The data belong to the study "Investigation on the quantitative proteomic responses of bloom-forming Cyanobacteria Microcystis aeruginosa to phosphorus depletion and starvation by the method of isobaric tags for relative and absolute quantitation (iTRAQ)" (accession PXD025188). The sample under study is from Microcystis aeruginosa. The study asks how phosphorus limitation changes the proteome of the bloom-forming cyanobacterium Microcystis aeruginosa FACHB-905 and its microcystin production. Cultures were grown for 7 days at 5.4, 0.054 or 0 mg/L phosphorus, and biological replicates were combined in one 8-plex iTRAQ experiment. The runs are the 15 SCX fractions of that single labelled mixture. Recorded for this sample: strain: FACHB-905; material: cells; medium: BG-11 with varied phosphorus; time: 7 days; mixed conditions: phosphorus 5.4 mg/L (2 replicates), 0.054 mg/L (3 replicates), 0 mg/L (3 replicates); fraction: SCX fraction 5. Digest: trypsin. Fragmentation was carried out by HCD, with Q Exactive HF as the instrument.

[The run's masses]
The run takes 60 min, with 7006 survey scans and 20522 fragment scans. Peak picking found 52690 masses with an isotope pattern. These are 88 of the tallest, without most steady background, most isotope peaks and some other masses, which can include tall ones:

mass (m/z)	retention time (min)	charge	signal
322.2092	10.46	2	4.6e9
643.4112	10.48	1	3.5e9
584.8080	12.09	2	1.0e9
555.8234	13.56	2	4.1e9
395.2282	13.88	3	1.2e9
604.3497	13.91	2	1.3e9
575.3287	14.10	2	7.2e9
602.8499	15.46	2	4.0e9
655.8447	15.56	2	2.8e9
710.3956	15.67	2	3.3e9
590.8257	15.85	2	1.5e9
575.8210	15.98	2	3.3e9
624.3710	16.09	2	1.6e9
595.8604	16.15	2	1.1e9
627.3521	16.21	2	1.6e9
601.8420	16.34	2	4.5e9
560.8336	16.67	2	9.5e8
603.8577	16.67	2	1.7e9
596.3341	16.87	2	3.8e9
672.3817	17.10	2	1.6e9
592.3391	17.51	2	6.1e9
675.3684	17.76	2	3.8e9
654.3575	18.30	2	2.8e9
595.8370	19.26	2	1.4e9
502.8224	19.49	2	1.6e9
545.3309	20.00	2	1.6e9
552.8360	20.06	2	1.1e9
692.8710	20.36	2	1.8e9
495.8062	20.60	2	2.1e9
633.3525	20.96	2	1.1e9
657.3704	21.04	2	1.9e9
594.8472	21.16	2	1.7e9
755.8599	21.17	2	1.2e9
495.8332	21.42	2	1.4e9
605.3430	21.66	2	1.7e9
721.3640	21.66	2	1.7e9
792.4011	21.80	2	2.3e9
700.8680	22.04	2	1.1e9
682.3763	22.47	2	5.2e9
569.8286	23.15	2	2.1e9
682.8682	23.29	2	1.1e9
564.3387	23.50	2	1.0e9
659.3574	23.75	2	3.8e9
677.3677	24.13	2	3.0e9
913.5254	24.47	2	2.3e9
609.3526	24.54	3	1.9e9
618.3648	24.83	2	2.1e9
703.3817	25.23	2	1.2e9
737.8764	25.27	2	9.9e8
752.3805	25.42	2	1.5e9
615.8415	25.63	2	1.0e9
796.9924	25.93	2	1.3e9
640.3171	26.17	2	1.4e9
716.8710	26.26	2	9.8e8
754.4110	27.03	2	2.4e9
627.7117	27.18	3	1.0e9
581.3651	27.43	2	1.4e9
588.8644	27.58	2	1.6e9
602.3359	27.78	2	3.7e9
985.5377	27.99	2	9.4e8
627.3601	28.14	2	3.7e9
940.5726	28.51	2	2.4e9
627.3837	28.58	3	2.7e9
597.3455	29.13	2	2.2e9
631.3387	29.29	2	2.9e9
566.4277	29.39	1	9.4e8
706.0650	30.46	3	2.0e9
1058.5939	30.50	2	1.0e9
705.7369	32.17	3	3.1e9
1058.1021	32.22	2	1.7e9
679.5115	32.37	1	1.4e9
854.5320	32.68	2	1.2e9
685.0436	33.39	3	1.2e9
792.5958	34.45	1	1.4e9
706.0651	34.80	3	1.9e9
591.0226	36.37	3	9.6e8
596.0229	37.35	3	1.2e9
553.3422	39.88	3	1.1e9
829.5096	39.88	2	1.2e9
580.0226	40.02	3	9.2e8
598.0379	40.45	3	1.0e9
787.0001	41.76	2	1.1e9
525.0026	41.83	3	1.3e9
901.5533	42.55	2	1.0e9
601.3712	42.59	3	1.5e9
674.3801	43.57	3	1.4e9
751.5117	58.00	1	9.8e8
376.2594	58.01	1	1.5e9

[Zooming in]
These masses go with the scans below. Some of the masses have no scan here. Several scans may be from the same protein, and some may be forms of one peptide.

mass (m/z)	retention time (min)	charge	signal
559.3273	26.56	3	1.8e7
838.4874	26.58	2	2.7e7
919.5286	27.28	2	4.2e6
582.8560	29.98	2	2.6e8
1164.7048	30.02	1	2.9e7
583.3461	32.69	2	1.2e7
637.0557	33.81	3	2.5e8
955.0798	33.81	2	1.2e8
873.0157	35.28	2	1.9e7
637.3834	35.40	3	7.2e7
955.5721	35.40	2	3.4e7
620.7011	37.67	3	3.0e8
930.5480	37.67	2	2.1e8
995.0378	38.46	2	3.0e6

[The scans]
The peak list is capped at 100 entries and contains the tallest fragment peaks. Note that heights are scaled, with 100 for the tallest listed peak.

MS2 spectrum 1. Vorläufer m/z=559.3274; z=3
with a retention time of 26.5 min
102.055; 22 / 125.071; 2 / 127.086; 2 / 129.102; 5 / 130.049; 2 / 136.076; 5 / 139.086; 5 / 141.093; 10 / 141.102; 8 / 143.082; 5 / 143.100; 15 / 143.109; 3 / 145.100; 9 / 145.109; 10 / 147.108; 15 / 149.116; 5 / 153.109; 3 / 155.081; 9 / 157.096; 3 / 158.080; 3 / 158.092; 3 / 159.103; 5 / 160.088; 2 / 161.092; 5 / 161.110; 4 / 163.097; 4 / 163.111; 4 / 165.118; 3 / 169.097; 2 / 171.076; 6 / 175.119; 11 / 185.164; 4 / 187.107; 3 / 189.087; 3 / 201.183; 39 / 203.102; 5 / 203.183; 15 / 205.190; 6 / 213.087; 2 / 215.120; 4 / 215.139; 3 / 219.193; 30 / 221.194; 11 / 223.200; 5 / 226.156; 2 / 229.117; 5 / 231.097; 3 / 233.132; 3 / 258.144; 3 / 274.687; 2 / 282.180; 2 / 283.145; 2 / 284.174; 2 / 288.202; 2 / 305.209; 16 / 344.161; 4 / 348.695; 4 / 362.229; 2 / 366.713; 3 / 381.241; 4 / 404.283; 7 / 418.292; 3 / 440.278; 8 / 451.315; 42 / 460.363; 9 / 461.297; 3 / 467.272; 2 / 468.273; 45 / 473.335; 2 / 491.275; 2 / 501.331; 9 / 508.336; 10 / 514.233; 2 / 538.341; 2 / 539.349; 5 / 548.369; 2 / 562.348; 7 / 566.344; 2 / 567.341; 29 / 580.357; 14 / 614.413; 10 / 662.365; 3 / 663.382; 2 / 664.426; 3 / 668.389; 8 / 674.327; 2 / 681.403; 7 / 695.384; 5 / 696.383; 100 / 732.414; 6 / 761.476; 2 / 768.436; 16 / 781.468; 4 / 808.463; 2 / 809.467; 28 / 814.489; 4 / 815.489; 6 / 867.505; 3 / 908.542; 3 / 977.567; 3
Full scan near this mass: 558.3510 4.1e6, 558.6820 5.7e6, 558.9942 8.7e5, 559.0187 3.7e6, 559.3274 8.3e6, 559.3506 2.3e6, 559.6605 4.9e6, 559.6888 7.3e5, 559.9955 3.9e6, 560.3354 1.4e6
Peak annotations:
- immonium E, 102.06
- immonium Y, 136.08
- internal ST-CO, 161.09
- internal VS-H2O, 169.10
- internal ST-H2O, 171.08
- internal VS, 187.11
- internal ST, 189.09
- internal TE-CO, 203.10
- internal TE-H2O, 213.09
- internal VE, 229.12
- internal TE, 231.10
- whole tag, 305.21
- a1, 440.28
- y1, 451.32
- b1, 468.27
- a2, 539.35
- y2-H2O, 562.35
- b2, 567.34
- y2, 580.36
- a3, 668.39
- y3, 681.40
- b3, 696.38
- y4, 768.44
- a4, 781.47
- b4, 809.47
- y5, 867.51
- b5, 908.54
Best candidate: (itraq8)-YVEIVSTEK(itraq8)
Confidence: confident, 99%
Next best: none close
Source protein: ATP synthase subunit alpha (atpA, B0JWV1)

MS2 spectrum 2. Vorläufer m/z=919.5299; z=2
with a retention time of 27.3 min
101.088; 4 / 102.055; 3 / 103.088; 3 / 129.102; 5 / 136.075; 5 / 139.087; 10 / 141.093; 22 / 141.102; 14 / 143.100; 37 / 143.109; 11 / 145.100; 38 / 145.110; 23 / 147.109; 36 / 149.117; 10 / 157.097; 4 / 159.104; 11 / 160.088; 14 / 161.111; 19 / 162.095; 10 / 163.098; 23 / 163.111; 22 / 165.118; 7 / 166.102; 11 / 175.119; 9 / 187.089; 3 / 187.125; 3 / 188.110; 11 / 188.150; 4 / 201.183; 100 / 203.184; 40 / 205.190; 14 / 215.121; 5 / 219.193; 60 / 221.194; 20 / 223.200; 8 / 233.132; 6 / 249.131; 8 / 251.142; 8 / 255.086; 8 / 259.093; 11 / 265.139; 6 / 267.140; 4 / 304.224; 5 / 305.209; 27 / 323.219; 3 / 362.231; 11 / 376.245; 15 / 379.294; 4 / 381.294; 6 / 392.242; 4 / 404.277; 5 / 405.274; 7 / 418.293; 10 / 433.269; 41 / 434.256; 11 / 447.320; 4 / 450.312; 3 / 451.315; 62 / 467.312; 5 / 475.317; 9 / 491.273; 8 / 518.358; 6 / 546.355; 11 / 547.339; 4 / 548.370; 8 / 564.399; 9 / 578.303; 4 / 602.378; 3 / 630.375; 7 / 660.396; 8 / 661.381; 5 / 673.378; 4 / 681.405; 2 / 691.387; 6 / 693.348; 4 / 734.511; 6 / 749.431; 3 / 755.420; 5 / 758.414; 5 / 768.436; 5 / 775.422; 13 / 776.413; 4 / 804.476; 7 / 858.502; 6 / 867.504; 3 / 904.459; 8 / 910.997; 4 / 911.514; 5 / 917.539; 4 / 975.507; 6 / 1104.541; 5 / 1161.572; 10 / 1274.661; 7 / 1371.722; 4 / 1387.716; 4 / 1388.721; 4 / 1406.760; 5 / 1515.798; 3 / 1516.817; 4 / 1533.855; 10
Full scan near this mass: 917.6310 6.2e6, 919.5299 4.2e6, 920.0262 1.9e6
Peak annotations:
- immonium E, 102.06
- whole tag, 305.21
- a1, 405.27
- b1, 433.27
- y1, 451.32
- a2, 518.36
- b2, 546.36
- y2, 564.40
- b3, 660.40
- y4, 734.51
- b4, 775.42
- b5, 904.46
- precursor-NH3++, 911.00
- b6, 975.51
- b7, 1104.54
- b8, 1161.57
- b9, 1274.66
- b10, 1387.72
- b10 M+1, 1388.72
Best candidate: (itraq8)-QLNDEAEGLLK(itraq8)
Confidence: fairly confident, 90%
Next best: none close
Source protein: ATP synthase subunit alpha (atpA, B0JWV1)

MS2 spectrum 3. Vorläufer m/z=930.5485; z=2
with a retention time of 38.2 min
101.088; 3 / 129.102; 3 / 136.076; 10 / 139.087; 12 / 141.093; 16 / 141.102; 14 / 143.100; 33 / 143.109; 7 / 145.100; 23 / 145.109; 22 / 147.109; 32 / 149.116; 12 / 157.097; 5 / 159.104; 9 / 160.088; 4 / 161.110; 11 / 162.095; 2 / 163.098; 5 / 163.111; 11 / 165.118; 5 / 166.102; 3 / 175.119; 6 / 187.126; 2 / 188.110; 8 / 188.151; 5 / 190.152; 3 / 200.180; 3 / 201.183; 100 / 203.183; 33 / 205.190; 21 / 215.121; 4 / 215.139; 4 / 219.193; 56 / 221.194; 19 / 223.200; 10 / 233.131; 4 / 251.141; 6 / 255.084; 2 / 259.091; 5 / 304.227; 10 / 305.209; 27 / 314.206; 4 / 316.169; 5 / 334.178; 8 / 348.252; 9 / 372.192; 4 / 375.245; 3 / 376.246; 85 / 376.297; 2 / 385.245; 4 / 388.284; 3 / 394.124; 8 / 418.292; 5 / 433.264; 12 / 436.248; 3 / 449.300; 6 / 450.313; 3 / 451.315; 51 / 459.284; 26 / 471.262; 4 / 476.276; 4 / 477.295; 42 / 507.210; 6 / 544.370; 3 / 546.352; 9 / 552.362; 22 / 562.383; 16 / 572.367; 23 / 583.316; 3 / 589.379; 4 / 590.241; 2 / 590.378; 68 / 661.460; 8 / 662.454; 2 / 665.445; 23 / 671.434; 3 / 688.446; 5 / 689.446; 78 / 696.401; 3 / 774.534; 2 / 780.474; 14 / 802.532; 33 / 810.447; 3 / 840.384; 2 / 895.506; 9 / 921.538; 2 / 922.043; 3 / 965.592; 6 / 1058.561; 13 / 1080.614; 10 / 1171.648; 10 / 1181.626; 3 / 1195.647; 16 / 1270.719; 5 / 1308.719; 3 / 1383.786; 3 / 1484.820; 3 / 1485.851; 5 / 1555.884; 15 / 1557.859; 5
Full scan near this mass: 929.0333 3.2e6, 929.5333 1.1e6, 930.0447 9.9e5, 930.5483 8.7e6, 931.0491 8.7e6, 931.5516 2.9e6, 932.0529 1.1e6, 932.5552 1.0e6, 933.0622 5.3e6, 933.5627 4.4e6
Peak annotations:
- immonium Y, 136.08
- internal TL, 215.14
- whole tag, 305.21
- internal TLV, 314.21
- a1, 348.25
- b1, 376.25
- internal YDD, 394.12
- a2, 449.30
- y1, 451.32
- b2-H2O, 459.28
- b2, 477.30
- internal IYDD, 507.21
- y2, 552.36
- a3, 562.38
- b3-H2O, 572.37
- b3, 590.38
- y3, 665.45
- b4-H2O, 671.43
- b4, 689.45
- a5, 774.53
- y4, 780.47
- b5, 802.53
- y5, 895.51
- precursor-H2O++, 921.54
- precursor-NH3++, 922.04
- b6, 965.59
- y6, 1058.56
- b7, 1080.61
- y7, 1171.65
- b8, 1195.65
- y8, 1270.72
- b9, 1308.72
- y9, 1383.79
Best candidate: (itraq8)-ATLVIYDDLTK(itraq8)
Confidence: confident, 99%
Next best: none close
Source protein: ATP synthase subunit alpha (atpA, B0JWV1)

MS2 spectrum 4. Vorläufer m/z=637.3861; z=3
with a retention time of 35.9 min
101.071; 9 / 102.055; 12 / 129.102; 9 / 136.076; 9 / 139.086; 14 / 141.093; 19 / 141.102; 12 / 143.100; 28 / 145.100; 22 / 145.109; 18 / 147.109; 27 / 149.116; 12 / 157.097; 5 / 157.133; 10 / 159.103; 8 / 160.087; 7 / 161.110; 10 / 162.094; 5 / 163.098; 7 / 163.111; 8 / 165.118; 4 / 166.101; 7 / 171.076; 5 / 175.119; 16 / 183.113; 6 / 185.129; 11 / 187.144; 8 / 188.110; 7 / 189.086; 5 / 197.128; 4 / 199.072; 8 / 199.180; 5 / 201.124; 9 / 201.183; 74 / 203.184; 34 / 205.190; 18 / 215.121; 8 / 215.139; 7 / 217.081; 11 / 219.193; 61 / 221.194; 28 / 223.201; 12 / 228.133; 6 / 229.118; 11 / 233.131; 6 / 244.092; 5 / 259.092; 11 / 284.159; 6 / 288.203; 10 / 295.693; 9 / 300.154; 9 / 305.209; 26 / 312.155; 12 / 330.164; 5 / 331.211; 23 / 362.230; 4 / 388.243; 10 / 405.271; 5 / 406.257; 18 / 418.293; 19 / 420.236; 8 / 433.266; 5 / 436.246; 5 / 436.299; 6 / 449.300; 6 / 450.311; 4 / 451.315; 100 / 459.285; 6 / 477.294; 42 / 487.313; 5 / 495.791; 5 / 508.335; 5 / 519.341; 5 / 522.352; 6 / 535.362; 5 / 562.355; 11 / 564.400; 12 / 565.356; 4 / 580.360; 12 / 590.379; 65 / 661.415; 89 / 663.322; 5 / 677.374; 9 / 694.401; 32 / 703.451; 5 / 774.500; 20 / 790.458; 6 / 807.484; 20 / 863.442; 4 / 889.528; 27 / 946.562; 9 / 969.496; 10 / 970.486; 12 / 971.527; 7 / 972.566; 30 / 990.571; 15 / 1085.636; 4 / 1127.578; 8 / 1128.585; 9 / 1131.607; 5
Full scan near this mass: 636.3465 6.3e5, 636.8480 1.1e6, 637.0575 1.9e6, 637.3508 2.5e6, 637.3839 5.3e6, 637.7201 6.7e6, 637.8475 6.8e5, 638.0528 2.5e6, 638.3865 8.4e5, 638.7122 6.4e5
Peak annotations:
- internal AID, 300.15
- whole tag, 305.21
- internal IDT-H2O, 312.16
- internal IDT, 330.16
- b1, 406.26
- a2, 449.30
- y1, 451.32
- b2-H2O, 459.29
- b2, 477.29
- y2, 580.36
- b3, 590.38
- b4, 661.42
- y3-NH3, 677.37
- y3, 694.40
- b5, 774.50
- y4-NH3, 790.46
- y4, 807.48
- b6, 889.53
- b7-H2O, 972.57
- b7, 990.57
- b8-H2O, 1085.64
Best candidate: (itraq8)-TAIAIDTIINQ(deam)K(itraq8)
Confidence: confident, 99%
Next best: none close
Source protein: ATP synthase subunit alpha (atpA, B0JWV1)

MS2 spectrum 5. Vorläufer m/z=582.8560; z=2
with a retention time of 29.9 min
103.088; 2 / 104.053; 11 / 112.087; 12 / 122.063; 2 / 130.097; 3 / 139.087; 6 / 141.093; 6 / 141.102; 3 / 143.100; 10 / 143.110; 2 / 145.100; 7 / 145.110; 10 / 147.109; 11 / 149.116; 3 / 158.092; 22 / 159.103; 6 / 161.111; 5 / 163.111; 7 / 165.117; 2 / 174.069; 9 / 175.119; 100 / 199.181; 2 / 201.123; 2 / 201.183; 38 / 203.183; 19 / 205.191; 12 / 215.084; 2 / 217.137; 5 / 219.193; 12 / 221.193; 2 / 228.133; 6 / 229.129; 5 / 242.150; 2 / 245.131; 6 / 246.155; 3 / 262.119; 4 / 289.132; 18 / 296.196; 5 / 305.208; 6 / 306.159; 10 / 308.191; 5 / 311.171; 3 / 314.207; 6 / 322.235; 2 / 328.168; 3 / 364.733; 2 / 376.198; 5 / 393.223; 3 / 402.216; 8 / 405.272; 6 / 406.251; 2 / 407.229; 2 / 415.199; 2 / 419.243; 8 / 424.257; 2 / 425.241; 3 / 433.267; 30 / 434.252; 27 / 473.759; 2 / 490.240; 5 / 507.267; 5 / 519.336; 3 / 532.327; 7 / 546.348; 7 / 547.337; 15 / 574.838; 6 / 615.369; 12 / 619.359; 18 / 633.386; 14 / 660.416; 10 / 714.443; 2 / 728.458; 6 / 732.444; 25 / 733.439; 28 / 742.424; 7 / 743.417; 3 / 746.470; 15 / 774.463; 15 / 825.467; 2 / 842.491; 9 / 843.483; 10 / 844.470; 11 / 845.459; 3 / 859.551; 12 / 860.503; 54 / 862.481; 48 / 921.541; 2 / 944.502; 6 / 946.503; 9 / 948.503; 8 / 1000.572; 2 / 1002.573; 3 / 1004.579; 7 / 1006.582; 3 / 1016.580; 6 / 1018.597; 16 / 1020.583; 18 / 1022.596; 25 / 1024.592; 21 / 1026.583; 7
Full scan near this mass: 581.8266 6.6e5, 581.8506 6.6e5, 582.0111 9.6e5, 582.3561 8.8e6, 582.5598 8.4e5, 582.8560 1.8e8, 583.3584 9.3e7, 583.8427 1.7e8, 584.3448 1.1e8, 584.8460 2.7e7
Peak annotations:
- immonium M, 104.05
- immonium R-NH3, 112.09
- y1-NH3, 158.09
- y1, 175.12
- y2-NH3, 289.13
- internal LSL-H2O, 296.20
- y2, 306.16
- internal LSL, 314.21
- y3-NH3, 402.22
- a1, 405.27
- y3, 419.24
- b1, 433.27
- y4, 532.33
- b3-H2O, 615.37
- y5, 619.36
- b3, 633.39
- b4-H2O, 728.46
- y6, 732.44
- b4, 746.47
- b5, 859.55
Best candidate: (itraq8)-QLSLLMR
Confidence: confident, 99%
Next best: none close
Source protein: ATP synthase subunit alpha (atpA, B0JWV1)
Another precursor seems to contribute: (itraq8)-ELLNFAR/2 at m/z 583.84, with y2 246.16, y3 393.22, y4 507.27, b2 547.34, y6 733.44, b4 774.46

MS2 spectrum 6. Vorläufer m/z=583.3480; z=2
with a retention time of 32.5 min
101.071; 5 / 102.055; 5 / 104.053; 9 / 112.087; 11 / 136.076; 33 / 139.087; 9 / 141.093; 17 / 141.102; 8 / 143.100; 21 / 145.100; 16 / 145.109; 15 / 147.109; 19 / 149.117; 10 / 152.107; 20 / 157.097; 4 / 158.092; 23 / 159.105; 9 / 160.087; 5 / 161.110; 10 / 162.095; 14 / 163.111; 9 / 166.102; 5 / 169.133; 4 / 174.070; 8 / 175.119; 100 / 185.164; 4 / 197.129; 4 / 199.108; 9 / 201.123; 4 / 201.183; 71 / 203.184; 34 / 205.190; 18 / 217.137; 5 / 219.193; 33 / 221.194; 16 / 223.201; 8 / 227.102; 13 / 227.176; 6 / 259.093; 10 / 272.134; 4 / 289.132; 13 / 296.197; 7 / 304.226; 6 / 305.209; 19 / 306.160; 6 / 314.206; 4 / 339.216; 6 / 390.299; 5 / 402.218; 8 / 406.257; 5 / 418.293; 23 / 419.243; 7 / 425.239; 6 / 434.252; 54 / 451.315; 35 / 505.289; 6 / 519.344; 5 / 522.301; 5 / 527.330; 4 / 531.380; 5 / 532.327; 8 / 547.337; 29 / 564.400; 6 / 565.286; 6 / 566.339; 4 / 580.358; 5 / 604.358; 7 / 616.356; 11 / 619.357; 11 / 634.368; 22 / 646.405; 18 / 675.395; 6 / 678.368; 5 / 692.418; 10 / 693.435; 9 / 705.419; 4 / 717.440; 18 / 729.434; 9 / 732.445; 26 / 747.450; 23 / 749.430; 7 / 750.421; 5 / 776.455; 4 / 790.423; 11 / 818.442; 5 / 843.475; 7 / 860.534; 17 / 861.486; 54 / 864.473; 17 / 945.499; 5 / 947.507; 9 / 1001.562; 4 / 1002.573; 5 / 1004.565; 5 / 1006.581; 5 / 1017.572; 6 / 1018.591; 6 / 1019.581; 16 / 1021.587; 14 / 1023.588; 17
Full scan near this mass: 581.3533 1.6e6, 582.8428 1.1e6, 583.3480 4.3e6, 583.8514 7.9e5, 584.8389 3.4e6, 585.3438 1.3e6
Against scan 5, the neutral mass is about 0.98 Da heavier. The peaks in common include scan 5's y1, y2, y3, y4, y5 and y6. Shifted by that mass: scan 5's b1 to 434.25, b3 to 634.37, b4 to 747.45, b5 to 860.53.
Peak annotations:
- immonium M, 104.05
- immonium R-NH3, 112.09
- y1-NH3, 158.09
- y1, 175.12
- y2-NH3, 289.13
- internal LSL-H2O, 296.20
- y2, 306.16
- internal LSL, 314.21
- y3-NH3, 402.22
- a1, 406.26
- y3, 419.24
- b1, 434.25
- a2, 519.34
- y4, 532.33
- b2, 547.34
- b3-H2O, 616.36
- y5, 619.36
- b3, 634.37
- b4-H2O, 729.43
- y6, 732.45
- b4, 747.45
- b5, 860.53
Best candidate: (itraq8)-Q(deam)LSLLMR
Confidence: confident, 99%
Next best: none close
Source protein: ATP synthase subunit alpha (atpA, B0JWV1)

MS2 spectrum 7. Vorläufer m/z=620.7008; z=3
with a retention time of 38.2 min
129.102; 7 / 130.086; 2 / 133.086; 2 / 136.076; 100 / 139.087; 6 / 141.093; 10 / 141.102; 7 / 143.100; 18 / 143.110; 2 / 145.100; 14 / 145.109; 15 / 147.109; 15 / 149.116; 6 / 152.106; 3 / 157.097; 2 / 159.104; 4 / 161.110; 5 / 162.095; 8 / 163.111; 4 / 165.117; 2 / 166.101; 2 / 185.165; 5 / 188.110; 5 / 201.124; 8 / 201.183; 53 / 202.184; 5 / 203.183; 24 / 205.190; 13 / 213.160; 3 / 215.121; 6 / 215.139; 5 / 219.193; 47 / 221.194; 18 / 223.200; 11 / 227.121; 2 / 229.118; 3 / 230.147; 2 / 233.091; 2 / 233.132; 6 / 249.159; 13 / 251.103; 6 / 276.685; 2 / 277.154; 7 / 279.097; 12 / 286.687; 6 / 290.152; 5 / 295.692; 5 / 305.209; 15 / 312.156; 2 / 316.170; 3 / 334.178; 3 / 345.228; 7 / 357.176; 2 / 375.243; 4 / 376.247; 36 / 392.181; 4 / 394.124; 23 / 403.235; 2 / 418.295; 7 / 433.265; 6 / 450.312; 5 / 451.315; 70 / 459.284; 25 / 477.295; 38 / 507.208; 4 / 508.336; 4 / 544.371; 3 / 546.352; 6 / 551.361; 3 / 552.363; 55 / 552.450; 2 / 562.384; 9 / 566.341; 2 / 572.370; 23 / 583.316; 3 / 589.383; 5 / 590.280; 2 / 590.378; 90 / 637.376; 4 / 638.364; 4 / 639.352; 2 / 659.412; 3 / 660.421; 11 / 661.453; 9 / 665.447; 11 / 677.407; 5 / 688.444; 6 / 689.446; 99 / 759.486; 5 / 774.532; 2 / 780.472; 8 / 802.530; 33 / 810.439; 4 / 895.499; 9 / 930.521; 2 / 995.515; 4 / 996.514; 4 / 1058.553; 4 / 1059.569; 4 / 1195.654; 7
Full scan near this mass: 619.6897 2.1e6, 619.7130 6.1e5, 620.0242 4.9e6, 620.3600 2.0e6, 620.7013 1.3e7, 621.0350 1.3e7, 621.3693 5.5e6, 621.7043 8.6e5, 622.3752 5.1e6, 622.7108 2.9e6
The same neutral mass as scan 3, at another charge and at about the same time. Shared peaks include that scan's b5, b8, y1, y2, y3, y4, y5 and y6.
Peak annotations:
- immonium Y, 136.08
- internal LV-CO, 185.17
- internal DL-CO, 201.12
- internal LV, 213.16
- internal TL, 215.14
- internal DL, 229.12
- internal IY-CO, 249.16
- internal YD-CO, 251.10
- y2++, 276.69
- internal IY, 277.15
- internal YD, 279.10
- whole tag, 305.21
- b1, 376.25
- internal IYD, 392.18
- internal YDD, 394.12
- y1, 451.32
- b2-H2O, 459.28
- b2, 477.30
- internal IYDD, 507.21
- y2, 552.36
- a3, 562.38
- b3-H2O, 572.37
- b3, 590.38
- a4, 661.45
- y3, 665.45
- b4, 689.45
- a5, 774.53
- y4, 780.47
- b5, 802.53
- y5, 895.50
- y6, 1058.55
- b8, 1195.65
Best candidate: (itraq8)-ATLVIYDDLTK(itraq8)
Confidence: confident, 99%
Next best: none close
Source protein: ATP synthase subunit alpha (atpA, B0JWV1)

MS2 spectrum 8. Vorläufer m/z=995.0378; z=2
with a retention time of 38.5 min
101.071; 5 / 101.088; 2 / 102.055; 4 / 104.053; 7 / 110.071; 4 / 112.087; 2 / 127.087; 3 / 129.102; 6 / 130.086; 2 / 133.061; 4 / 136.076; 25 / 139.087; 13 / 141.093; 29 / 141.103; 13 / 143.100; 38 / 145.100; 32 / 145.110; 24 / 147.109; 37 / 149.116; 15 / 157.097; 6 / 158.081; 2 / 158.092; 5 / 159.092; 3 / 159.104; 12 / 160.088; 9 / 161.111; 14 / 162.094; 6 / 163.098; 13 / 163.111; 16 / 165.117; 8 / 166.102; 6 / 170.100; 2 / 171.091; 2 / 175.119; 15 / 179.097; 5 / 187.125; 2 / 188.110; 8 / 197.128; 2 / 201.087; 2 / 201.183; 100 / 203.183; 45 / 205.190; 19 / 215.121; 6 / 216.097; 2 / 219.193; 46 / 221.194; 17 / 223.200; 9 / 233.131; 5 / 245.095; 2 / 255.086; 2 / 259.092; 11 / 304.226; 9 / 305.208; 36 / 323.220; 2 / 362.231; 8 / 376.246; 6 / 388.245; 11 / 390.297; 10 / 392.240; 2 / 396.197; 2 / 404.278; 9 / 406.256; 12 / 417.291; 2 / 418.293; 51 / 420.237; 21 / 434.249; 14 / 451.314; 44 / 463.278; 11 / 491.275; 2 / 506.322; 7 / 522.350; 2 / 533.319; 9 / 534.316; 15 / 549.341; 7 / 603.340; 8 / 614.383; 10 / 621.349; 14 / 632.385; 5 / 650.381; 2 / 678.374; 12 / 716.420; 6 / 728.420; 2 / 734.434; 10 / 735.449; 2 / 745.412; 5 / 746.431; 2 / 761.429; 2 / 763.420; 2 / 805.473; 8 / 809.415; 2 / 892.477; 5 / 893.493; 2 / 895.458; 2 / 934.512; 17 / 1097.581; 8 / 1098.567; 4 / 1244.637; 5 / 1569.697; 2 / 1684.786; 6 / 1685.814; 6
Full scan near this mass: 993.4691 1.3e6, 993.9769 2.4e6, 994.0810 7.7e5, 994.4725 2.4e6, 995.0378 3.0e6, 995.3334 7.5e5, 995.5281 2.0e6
Peak annotations:
- immonium E, 102.06
- immonium M, 104.05
- immonium Y, 136.08
- whole tag, 305.21
- b1, 406.26
- y1, 451.31
- b2, 463.28
- a3, 506.32
- b3, 534.32
- b4-H2O, 603.34
- y2, 614.38
- b4, 621.35
- b5-H2O, 716.42
- b5, 734.43
- y3, 745.41
- b6, 805.47
- y4, 892.48
- b7, 934.51
- b8, 1097.58
- b9, 1244.64
Best candidate: (itraq8)-TGASIAEYFMYK(itraq8)
Confidence: confident, 99%
Next best: none close
Source protein: ATP synthase subunit alpha (atpA, B0JWV1)

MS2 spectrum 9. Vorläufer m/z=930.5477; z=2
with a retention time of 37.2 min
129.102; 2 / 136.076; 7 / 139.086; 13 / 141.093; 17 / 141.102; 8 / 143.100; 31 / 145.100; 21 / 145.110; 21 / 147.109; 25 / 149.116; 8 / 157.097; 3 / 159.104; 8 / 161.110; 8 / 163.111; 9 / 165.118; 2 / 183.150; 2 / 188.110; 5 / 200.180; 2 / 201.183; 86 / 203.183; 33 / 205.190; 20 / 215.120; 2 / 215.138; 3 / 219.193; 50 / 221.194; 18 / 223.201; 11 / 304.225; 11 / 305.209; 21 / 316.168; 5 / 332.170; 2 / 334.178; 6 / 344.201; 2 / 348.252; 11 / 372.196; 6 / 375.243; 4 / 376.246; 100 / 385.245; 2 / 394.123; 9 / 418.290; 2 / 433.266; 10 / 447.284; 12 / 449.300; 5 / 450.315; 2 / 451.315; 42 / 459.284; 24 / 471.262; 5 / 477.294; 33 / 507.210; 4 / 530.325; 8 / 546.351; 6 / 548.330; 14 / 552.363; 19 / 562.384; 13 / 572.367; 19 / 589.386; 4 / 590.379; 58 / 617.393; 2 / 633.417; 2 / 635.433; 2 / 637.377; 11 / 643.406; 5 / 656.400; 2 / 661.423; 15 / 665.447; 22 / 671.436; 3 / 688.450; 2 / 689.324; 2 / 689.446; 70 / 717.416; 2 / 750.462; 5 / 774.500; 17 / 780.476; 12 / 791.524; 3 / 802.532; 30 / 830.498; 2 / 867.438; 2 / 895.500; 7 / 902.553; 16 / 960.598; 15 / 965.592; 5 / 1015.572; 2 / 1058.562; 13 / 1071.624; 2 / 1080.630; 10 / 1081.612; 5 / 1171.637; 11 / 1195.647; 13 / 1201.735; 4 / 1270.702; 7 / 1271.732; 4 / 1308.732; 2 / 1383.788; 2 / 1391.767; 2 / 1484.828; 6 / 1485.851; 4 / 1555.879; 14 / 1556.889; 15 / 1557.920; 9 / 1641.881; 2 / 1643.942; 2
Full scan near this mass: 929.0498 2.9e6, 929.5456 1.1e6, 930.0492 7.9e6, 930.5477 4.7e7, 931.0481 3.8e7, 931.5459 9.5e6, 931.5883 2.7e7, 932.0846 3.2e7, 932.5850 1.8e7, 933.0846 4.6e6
Same neutral mass as scan 7, at another charge. Shared peaks include that scan's b5, b8, y1, y2, y3, y4, y5 and y6.
Peak annotations:
- immonium Y, 136.08
- internal TL, 215.14
- whole tag, 305.21
- a1, 348.25
- b1, 376.25
- internal YDD, 394.12
- a2, 449.30
- y1, 451.32
- b2-H2O, 459.28
- b2, 477.29
- y2, 552.36
- a3, 562.38
- b3-H2O, 572.37
- b3, 590.38
- y3, 665.45
- b4-H2O, 671.44
- b4, 689.45
- y4, 780.48
- b5, 802.53
- y5, 895.50
- b6, 965.59
- y6, 1058.56
- b7, 1080.63
- y7, 1171.64
- b8, 1195.65
- y8, 1270.70
- b9, 1308.73
- y9, 1383.79
- b10-H2O, 1391.77
- y10, 1484.83
Best candidate: (itraq8)-ATLVIYDDLTK(itraq8)
Confidence: confident, 99%
Next best: none close
Source protein: ATP synthase subunit alpha (atpA, B0JWV1)

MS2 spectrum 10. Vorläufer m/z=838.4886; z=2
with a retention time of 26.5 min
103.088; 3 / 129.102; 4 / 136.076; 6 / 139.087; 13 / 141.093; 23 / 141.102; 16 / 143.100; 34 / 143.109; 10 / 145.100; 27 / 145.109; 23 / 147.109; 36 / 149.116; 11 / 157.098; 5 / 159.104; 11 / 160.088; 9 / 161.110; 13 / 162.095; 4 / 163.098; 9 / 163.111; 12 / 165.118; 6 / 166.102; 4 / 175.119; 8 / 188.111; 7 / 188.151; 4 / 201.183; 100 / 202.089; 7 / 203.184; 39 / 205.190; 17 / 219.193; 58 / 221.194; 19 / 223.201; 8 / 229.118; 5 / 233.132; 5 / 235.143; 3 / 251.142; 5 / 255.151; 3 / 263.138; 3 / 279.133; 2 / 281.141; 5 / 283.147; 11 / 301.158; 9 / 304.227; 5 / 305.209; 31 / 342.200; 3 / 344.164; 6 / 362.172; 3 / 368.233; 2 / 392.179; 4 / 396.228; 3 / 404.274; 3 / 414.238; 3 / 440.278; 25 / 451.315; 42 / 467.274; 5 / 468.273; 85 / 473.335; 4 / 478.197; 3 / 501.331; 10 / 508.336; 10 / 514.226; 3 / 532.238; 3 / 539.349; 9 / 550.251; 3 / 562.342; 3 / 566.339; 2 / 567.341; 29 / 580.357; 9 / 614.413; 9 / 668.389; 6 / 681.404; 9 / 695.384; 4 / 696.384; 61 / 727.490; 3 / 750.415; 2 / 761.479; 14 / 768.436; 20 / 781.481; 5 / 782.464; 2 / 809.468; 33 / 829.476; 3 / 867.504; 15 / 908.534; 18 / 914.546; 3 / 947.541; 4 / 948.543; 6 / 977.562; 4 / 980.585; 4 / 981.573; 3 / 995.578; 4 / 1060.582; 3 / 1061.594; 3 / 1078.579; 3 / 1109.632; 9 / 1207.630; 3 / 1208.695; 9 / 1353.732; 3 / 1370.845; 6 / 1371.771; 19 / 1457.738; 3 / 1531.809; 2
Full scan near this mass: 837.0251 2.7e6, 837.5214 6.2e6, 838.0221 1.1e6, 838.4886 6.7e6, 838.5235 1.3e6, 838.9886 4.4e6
Same neutral mass as scan 1, in a different charge state and at about the same time. Recurring here: scan 1's b3, b4, b5, y1, y2, y3, y4 and y5.
Peak annotations:
- immonium Y, 136.08
- whole tag, 305.21
- internal VEI, 342.20
- a1, 440.28
- y1, 451.32
- b1, 468.27
- a2, 539.35
- y2-H2O, 562.34
- b2, 567.34
- y2, 580.36
- a3, 668.39
- y3, 681.40
- b3, 696.38
- y4, 768.44
- b4, 809.47
- precursor-H2O++, 829.48
- y5, 867.50
- b5, 908.53
- b6-H2O, 977.56
- y6, 980.59
- y7, 1109.63
- y8, 1208.70
Best candidate: (itraq8)-YVEIVSTEK(itraq8)
Confidence: confident, 99%
Next best: none close
Source protein: ATP synthase subunit alpha (atpA, B0JWV1)

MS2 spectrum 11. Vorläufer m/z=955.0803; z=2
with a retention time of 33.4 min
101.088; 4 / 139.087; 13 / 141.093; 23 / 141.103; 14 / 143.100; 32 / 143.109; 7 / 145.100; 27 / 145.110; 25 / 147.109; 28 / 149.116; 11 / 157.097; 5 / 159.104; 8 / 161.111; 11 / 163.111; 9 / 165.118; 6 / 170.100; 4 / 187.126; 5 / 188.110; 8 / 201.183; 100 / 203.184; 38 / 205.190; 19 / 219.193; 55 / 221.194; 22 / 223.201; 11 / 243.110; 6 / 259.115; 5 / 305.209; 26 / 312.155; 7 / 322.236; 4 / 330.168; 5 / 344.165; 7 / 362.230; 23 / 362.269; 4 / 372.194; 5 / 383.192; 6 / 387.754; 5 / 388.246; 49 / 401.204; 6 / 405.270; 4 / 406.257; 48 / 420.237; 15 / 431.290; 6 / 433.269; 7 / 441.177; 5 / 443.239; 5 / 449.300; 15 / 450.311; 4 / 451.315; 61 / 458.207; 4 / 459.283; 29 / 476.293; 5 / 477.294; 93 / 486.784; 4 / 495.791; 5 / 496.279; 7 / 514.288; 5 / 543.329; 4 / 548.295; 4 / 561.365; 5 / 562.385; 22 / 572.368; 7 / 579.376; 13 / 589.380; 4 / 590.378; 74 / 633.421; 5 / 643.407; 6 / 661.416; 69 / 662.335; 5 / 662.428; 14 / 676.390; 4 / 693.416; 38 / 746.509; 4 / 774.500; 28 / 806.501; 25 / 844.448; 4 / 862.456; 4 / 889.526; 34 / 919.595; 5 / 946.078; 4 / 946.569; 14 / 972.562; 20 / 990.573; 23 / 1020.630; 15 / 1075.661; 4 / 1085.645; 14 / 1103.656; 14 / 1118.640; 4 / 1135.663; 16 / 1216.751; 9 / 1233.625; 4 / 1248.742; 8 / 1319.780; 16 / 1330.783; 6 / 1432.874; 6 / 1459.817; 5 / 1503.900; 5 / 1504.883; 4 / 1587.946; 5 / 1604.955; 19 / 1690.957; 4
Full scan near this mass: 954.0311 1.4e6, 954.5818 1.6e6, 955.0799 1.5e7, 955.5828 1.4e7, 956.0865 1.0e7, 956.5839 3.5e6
Compared with scan 4, this peptide measures about 0.99 Da lighter. Recurring here: scan 4's b1, b2, b3, b4, b5, b6, b7 and y1. Moved by the same mass: that scan's y2 to 579.38, y3 to 693.42, y4 to 806.50.
Peak annotations:
- internal NQ, 243.11
- whole tag, 305.21
- internal AIDT, 401.20
- b1, 406.26
- a2, 449.30
- y1, 451.32
- b2-H2O, 459.28
- b2, 477.29
- y2-H2O, 561.37
- a3, 562.39
- b3-H2O, 572.37
- y2, 579.38
- b3, 590.38
- a4, 633.42
- b4-H2O, 643.41
- b4, 661.42
- y3-NH3, 676.39
- y3, 693.42
- a5, 746.51
- b5, 774.50
- y4, 806.50
- b6, 889.53
- precursor-H2O++, 946.08
- precursor-NH3++, 946.57
- b7-H2O, 972.56
- b7, 990.57
- y6, 1020.63
- a8, 1075.66
- b8-H2O, 1085.65
- b8, 1103.66
- y7-NH3, 1118.64
- y7, 1135.66
- b9, 1216.75
- y8, 1248.74
- y9, 1319.78
- b10, 1330.78
- y10, 1432.87
- y11, 1503.90
Best candidate: (itraq8)-TAIAIDTIINQK(itraq8)
Confidence: confident, 99%
Next best: none close
Source protein: ATP synthase subunit alpha (atpA, B0JWV1)

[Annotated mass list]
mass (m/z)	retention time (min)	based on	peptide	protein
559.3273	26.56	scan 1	(itraq8)-YVEIVSTEK(itraq8)	atpA
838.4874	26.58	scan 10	(itraq8)-YVEIVSTEK(itraq8)	atpA
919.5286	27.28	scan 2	(itraq8)-QLNDEAEGLLK(itraq8)	atpA
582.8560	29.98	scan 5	(itraq8)-QLSLLMR	atpA
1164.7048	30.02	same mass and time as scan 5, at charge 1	(itraq8)-QLSLLMR	atpA
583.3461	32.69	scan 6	(itraq8)-Q(deam)LSLLMR	atpA
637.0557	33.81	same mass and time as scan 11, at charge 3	(itraq8)-TAIAIDTIINQK(itraq8)	atpA
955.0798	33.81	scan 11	(itraq8)-TAIAIDTIINQK(itraq8)	atpA
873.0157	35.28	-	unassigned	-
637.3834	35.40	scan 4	(itraq8)-TAIAIDTIINQ(deam)K(itraq8)	atpA
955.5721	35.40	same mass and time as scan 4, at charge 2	(itraq8)-TAIAIDTIINQ(deam)K(itraq8)	atpA
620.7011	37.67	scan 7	(itraq8)-ATLVIYDDLTK(itraq8)	atpA
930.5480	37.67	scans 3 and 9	(itraq8)-ATLVIYDDLTK(itraq8)	atpA
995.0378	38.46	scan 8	(itraq8)-TGASIAEYFMYK(itraq8)	atpA

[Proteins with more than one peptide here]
- Scans 1, 2, 3, 4, 5, 6, 7, 8, 9, 10 and 11: 6 peptides of ATP synthase subunit alpha (atpA, B0JWV1). These scans cover residues 177-188, 242-253, 256-266, 273-279 and 472-491 of its 502 residues.